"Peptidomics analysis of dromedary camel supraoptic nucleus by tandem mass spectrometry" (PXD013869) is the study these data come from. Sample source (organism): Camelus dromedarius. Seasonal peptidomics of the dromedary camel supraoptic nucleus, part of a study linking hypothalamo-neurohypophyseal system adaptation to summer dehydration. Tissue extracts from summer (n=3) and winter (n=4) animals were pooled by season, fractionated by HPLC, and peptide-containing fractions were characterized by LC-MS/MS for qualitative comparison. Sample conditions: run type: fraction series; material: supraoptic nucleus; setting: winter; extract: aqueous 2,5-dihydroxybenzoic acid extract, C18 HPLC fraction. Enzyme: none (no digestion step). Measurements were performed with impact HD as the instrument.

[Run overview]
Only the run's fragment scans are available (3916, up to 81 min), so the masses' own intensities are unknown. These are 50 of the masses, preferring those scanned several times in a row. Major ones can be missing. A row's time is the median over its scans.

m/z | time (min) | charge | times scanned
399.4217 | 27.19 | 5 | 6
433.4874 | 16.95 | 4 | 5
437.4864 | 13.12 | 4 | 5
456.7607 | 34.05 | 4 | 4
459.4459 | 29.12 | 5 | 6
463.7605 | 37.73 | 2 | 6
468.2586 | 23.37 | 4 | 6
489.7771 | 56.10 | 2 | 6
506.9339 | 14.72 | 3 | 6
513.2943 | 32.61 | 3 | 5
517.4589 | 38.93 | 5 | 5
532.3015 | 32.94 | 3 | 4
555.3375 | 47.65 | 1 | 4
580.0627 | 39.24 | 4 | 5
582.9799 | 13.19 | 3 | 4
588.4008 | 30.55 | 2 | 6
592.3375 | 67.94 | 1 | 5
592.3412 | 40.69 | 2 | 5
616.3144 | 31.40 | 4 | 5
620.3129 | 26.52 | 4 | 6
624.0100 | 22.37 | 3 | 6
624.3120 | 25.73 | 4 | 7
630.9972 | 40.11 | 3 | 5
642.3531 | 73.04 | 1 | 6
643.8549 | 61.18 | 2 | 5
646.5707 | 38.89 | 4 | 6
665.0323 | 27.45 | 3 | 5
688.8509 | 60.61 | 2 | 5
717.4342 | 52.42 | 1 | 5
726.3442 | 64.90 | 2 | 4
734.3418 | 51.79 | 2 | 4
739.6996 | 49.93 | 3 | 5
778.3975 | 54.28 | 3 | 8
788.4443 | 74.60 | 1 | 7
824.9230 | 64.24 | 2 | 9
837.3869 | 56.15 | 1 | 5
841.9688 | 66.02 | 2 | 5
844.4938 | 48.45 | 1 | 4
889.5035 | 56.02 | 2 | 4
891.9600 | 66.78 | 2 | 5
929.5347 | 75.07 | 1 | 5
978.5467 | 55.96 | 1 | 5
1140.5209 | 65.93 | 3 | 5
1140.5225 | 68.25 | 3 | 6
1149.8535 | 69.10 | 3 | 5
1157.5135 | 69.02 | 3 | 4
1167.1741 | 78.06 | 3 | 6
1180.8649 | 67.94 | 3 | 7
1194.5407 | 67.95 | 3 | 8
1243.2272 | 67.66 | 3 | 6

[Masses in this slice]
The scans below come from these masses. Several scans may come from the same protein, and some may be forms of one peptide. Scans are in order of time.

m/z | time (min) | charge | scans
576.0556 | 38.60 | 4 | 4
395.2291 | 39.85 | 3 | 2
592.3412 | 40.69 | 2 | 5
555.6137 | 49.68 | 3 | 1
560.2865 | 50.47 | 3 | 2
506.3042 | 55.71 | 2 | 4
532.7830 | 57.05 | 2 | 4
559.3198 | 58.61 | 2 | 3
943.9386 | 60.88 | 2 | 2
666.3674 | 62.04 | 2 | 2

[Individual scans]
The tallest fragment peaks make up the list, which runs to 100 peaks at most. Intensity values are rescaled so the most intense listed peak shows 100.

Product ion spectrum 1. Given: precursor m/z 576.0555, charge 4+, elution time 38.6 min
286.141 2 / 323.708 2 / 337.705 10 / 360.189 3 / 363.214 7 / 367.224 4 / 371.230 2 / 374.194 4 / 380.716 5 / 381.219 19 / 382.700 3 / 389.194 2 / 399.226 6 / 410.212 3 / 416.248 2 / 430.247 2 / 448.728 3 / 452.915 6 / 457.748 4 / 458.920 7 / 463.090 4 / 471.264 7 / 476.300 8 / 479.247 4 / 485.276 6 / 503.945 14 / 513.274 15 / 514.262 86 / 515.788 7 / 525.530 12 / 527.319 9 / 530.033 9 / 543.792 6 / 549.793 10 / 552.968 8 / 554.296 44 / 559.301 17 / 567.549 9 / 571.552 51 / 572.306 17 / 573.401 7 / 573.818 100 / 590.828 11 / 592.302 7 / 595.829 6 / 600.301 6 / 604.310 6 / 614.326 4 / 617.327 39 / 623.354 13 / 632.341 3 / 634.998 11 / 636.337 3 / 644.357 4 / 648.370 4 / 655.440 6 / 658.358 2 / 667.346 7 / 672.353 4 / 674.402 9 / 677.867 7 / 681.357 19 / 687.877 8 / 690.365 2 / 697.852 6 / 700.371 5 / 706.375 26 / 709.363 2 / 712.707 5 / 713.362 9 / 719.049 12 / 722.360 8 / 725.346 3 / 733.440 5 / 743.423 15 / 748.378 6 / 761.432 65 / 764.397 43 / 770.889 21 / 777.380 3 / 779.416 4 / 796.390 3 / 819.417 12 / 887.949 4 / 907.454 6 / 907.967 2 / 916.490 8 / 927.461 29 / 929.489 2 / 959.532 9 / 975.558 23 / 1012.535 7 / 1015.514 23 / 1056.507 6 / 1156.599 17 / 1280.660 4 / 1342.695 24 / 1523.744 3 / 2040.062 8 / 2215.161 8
Fragment ions: 360.189 = y3+ +VNQ, 617.327 = y5+ +EK, 764.397 = y6+ +F, 382.700 = y6++, 927.461 = y7+ +Y, 1056.507 = y8+ +E, 722.360 = y12++, 770.889 = y13++ +P, 514.262 = y13+++, 887.949 = y15++ +PH, 592.302 = y15+++, 634.998 = y16+++ +K, 706.375 = y18+++ +TI, 530.033 = y18++++, 554.296 = y19++++ +P, 286.141 = b3+ +SPT, 399.226 = b4+ +I, 527.319 = b5+ +K, 761.432 = b7+ +PH, 381.219 = b7++, 959.532 = b9+ +PT, 515.788 = b10++ +A, 559.301 = b11++ +S, 623.354 = b12++ +K, 687.877 = b13++ +E, 458.920 = b13+++, 513.274 = b14+++ +Y, 907.454 = b16++ +FE, 719.049 = b19+++ +KVN, 471.264 = y4-NH3+, 600.301 = y5-NH3+, 374.194 = y6-NH3++, 713.362 = y12-H2O++, 1523.744 = y13-NH3+, 743.423 = b7-H2O+, 1012.535 = b18-NH3++, 371.230 = a4+, 733.440 = a7+, 571.552 = precursor-H2O++++, 363.214 = KPH internal, 476.300 = IKPH internal, 485.276 = PTASK internal, 674.402 = PTIKPH internal
Peptide: SPTIKPHPTASKEYFEKVNQ [0.99]
From: Thioredoxin-dependent peroxide reductase, mitochondrial (Cadr_000009616, A0A5N4DJB9)

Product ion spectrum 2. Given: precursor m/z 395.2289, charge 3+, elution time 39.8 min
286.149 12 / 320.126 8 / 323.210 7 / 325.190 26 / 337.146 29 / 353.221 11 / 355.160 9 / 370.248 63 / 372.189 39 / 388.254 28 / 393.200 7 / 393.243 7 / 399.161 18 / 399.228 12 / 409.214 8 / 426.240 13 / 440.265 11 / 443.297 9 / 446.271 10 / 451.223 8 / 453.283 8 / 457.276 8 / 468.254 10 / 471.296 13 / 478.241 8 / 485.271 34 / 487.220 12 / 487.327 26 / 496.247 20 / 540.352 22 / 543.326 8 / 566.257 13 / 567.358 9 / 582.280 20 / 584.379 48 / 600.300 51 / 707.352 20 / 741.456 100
Fragment ions: 388.254 = y3+ +QKL, 487.327 = y4+ +V, 584.379 = y5+ +P, 372.189 = b3+ +NKE, 485.271 = b4+ +L, 600.300 = b5+ +D, 370.248 = y3-H2O+, 567.358 = y5-NH3+, 355.160 = b3-NH3+, 468.254 = b4-NH3+, 582.280 = b5-H2O+, 457.276 = a4+, 325.190 = PVQ internal, 453.283 = PVQK internal
Peptide: NKELDPVQKL [0.99]
From: ATP synthase peripheral stalk subunit F6, mitochondrial (Cadr_000001018, A0A5N4EK76)

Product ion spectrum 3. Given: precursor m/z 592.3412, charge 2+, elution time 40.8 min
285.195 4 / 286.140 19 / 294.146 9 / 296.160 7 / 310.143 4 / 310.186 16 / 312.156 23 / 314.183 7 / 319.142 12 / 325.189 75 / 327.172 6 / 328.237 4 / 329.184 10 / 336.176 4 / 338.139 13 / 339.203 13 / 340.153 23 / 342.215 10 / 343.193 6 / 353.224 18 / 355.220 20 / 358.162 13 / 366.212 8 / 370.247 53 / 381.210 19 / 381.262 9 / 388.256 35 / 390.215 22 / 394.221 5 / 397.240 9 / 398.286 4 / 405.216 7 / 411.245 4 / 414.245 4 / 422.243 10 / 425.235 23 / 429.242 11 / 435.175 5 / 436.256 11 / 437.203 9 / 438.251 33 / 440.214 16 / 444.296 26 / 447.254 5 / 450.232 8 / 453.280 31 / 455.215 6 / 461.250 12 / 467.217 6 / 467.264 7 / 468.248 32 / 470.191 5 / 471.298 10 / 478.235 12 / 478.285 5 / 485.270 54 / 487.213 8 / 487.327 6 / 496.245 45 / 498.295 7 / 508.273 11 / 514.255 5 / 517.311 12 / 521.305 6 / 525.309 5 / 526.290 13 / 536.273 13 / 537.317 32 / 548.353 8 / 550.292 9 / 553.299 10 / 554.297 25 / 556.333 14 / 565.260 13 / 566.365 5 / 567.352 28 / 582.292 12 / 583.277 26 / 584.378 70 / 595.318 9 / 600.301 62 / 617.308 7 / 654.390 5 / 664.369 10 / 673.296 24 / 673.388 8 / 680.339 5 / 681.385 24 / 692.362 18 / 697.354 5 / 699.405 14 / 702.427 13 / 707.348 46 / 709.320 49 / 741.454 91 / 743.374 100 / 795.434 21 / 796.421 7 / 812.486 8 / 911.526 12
The same neutral mass as scan 2, in a different charge state. The peaks in common include scan 2's b4+, b5+, y3+, y4+ and y5+.
Fragment ions: 388.256 = y3+ +QKL, 487.327 = y4+ +V, 584.378 = y5+ +P, 699.405 = y6+ +D, 812.486 = y7+ +L, 485.270 = b4+, 600.301 = b5+ +D, 697.354 = b6+ +P, 796.421 = b7+ +V, 370.247 = y3-H2O+, 567.352 = y5-NH3+, 467.264 = b4-H2O+, 468.248 = b4-NH3+, 582.292 = b5-H2O+, 583.277 = b5-NH3+, 312.156 = DPV internal, 325.189 = PVQ internal, 340.153 = ELD-H2O internal, 358.162 = ELD internal, 440.214 = DPVQ internal, 453.280 = PVQK internal, 455.215 = ELDP internal
Peptide: NKELDPVQKL [0.98]
From: ATP synthase peripheral stalk subunit F6, mitochondrial (Cadr_000001018, A0A5N4EK76)

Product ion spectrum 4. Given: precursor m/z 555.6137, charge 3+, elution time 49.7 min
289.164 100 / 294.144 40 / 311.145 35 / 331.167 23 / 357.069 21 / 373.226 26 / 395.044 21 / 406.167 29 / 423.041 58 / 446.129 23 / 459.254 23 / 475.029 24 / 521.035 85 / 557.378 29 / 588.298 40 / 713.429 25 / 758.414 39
Fragment ions: 331.167 = y3+ +PQS, 459.254 = y4+ +K, 588.298 = y5+ +E, 758.414 = y7+ +AV, 406.167 = b3+ +FEE, 373.226 = PKF internal
Peptide: FEEPKFEAVEKPQS [0.90]
From: ATP synthase peripheral stalk subunit F6, mitochondrial (Cadr_000001018, A0A5N4EK76)

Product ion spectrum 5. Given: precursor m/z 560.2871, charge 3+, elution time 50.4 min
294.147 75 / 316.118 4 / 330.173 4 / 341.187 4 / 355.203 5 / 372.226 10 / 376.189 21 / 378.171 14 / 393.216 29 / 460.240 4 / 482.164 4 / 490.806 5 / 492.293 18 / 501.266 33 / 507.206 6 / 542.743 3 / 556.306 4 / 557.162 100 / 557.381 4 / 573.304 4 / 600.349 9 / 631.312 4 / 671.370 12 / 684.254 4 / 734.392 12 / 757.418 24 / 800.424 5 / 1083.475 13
Fragment ions: 372.226 = y3+ +KPQ, 501.266 = y4+ +E, 671.370 = y6+ +AV, 800.424 = y7+ +E, 378.171 = b3+ +TFE, 507.206 = b4+ +E, 355.203 = y3-NH3+
Peptide: TFEEPKFEAVEKPQ [0.90]
From: ATP synthase peripheral stalk subunit F6, mitochondrial (Cadr_000001018, A0A5N4EK76)

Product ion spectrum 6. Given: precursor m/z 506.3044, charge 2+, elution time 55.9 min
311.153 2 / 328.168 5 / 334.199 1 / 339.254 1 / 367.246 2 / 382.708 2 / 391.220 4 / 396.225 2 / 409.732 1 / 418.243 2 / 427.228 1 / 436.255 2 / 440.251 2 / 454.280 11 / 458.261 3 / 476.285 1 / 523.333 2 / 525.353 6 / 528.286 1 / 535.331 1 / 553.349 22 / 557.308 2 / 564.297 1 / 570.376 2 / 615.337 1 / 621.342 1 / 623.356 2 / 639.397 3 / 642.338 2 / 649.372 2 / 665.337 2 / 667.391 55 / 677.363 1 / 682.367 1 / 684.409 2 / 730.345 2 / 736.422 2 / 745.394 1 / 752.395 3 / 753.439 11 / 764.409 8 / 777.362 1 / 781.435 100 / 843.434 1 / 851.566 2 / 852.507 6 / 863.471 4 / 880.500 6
Fragment ions: 367.246 = b3+ +PRI, 454.280 = b4+ +S, 553.349 = b5+ +V, 667.391 = b6+ +N, 334.199 = b6++, 781.435 = b7+ +N, 391.220 = b7++, 880.500 = b8+ +V, 535.331 = b5-H2O+, 764.409 = b7-NH3+, 382.708 = b7-NH3++, 863.471 = b8-NH3+, 339.254 = a3+, 525.353 = a5+, 639.397 = a6+, 753.439 = a7+, 852.507 = a8+, 427.228 = VNNV internal
Peptide: PRISVNNVL [0.90]
From: Cathepsin D (Cadr_000030493, A0A5N4BY99)

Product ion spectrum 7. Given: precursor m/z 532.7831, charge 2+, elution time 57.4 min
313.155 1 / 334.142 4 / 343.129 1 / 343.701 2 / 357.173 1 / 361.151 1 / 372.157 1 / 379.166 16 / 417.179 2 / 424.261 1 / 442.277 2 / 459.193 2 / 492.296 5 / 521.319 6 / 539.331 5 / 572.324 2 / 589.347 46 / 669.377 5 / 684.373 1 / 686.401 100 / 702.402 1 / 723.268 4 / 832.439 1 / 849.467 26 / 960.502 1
Fragment ions: 492.296 = y4+, 589.347 = y5+ +P, 686.401 = y6+ +P, 343.701 = y6++, 849.467 = y7+ +Y, 379.166 = b3+ +SQY, 572.324 = y5-NH3+, 669.377 = y6-NH3+, 832.439 = y7-NH3+, 960.502 = y8-NH3+, 361.151 = b3-H2O+, 459.193 = b4-NH3+, 521.319 = PPLGR internal
Peptide: SQYPPLGRF [0.95]
From: Elongation factor 1-alpha 2 (Cadr_000020842, A0A5N4CTU9)

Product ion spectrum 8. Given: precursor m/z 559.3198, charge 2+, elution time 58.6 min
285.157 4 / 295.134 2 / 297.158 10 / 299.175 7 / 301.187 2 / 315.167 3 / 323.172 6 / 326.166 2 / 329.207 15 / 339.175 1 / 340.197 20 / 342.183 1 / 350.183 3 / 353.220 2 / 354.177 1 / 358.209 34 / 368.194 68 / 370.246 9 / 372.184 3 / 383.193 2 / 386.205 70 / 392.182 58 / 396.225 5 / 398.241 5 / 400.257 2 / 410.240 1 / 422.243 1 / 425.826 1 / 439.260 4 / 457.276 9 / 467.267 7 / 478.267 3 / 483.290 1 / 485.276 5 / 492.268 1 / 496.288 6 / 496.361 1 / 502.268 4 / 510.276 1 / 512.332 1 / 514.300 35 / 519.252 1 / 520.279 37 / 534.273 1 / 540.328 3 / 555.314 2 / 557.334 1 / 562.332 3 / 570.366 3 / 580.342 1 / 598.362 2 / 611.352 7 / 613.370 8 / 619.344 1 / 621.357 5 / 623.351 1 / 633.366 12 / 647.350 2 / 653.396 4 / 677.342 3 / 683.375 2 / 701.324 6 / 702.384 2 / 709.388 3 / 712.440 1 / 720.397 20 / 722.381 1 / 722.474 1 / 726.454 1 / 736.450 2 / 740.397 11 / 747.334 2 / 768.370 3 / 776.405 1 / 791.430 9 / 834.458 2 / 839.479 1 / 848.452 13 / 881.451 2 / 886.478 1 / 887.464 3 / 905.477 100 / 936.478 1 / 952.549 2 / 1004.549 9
Fragment ions: 295.134 = y2+ +EF, 392.182 = y3+ +P, 520.279 = y4+ +K, 633.366 = y5+ +L, 720.397 = y6+ +S, 791.430 = y7+ +A, 396.225 = y7++, 848.452 = y8+ +G, 905.477 = y9+ +G, 1004.549 = y10+ +V, 398.241 = b5+, 485.276 = b6+ +S, 598.362 = b7+ +L, 726.454 = b8+ +K, 952.549 = b10+ +PE, 502.268 = y4-H2O+, 702.384 = y6-H2O+, 887.464 = y9-H2O+, 467.267 = b6-H2O+, 580.342 = b7-H2O+, 370.246 = a5+, 457.276 = a6+, 570.366 = a7+, 285.157 = VGGA internal, 400.257 = ASLK internal
Peptide: LVGGASLKPEF [0.99]
From: Triosephosphate isomerase (Cadr_000029358, A0A5N4C6L9)

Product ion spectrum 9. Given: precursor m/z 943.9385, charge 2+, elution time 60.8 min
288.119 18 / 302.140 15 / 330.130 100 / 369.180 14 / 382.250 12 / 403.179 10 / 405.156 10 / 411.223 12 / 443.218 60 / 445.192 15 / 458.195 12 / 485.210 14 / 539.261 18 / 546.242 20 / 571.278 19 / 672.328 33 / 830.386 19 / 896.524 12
Fragment ions: 539.261 = y4+, 830.386 = y7+ +PGH, 330.130 = b3+ +DDV, 443.218 = b4+ +I, 571.278 = b5+ +Q, 672.328 = b6+ +T, 302.140 = a3+
Peptide: DDVIQTGVDNPGHPYIM[Oxidation] [0.80] or DDVIQTGVDNP[Oxidation]GHPYIM [0.05]
From: Creatine kinase B-type (Cadr_000006514, A0A5N4E2R9)

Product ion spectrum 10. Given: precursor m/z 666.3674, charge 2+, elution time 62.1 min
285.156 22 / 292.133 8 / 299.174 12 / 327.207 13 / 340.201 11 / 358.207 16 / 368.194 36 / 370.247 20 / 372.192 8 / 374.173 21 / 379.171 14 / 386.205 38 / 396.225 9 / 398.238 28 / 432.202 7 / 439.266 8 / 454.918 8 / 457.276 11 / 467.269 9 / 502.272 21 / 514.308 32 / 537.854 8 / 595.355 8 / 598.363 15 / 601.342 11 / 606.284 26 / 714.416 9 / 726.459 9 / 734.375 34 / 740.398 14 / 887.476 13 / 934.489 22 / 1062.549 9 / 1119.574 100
Compared with scan 8, the neutral mass is about 214.10 Da heavier. Recurring here: scan 8's b5+, b7+ and b8+. Shifted by that mass: that scan's y3+ to 606.284 (y5+ here), y4+ to 734.375 (y6+ here), y6+ to 934.489 (y8+ here), y8+ to 1062.549 (y10+ here), y9+ to 1119.574 (y11+ here).
Fragment ions: 606.284 = y5+, 734.375 = y6+ +K, 934.489 = y8+ +SL, 1062.549 = y10+ +GA, 1119.574 = y11+ +G, 327.207 = b4+, 398.238 = b5+ +A, 598.363 = b7+ +SL, 726.459 = b8+ +K, 467.269 = b6-H2O+, 370.247 = a5+, 285.156 = VGGA internal, 374.173 = PEF internal, 502.272 = KPEF internal
Peptide: LVGGASLKPEFVD [0.98]
From: Triosephosphate isomerase (Cadr_000029358, A0A5N4C6L9)

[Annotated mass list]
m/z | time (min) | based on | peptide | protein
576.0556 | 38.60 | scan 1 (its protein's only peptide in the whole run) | SPTIKPHPTASKEYFEKVNQ | Thioredoxin-dependent peroxide reductase, mitochondrial (A0A5N4DJB9) (rests on one peptide)
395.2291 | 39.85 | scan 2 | NKELDPVQKL | ATP synthase peripheral stalk subunit F6, mitochondrial (A0A5N4EK76)
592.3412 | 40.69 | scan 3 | NKELDPVQKL | ATP synthase peripheral stalk subunit F6, mitochondrial (A0A5N4EK76)
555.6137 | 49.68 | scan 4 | FEEPKFEAVEKPQS | ATP synthase peripheral stalk subunit F6, mitochondrial (A0A5N4EK76)
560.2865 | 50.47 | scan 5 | TFEEPKFEAVEKPQ | ATP synthase peripheral stalk subunit F6, mitochondrial (A0A5N4EK76)
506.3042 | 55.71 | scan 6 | PRISVNNVL | Cathepsin D (A0A5N4BY99)
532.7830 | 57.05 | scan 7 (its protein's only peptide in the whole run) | SQYPPLGRF | Elongation factor 1-alpha 2 (A0A5N4CTU9) (rests on one peptide)
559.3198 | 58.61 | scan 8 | LVGGASLKPEF | Triosephosphate isomerase (A0A5N4C6L9)
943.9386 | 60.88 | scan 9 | DDVIQTGVDNPGHPYIM[Oxidation] (site uncertain) | Creatine kinase B-type (A0A5N4E2R9)
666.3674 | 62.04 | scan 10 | LVGGASLKPEFVD | Triosephosphate isomerase (A0A5N4C6L9)

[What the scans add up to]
- Scans 2, 3, 4 and 5: 3 peptides of ATP synthase peripheral stalk subunit F6, mitochondrial (Cadr_000001018, A0A5N4EK76). These scans cover residues 117-126 and 178-192 of its 192 residues.
- Scans 8 and 10: 2 peptides of Triosephosphate isomerase (Cadr_000029358, A0A5N4C6L9). These scans cover residues 268-280 of its 286 residues.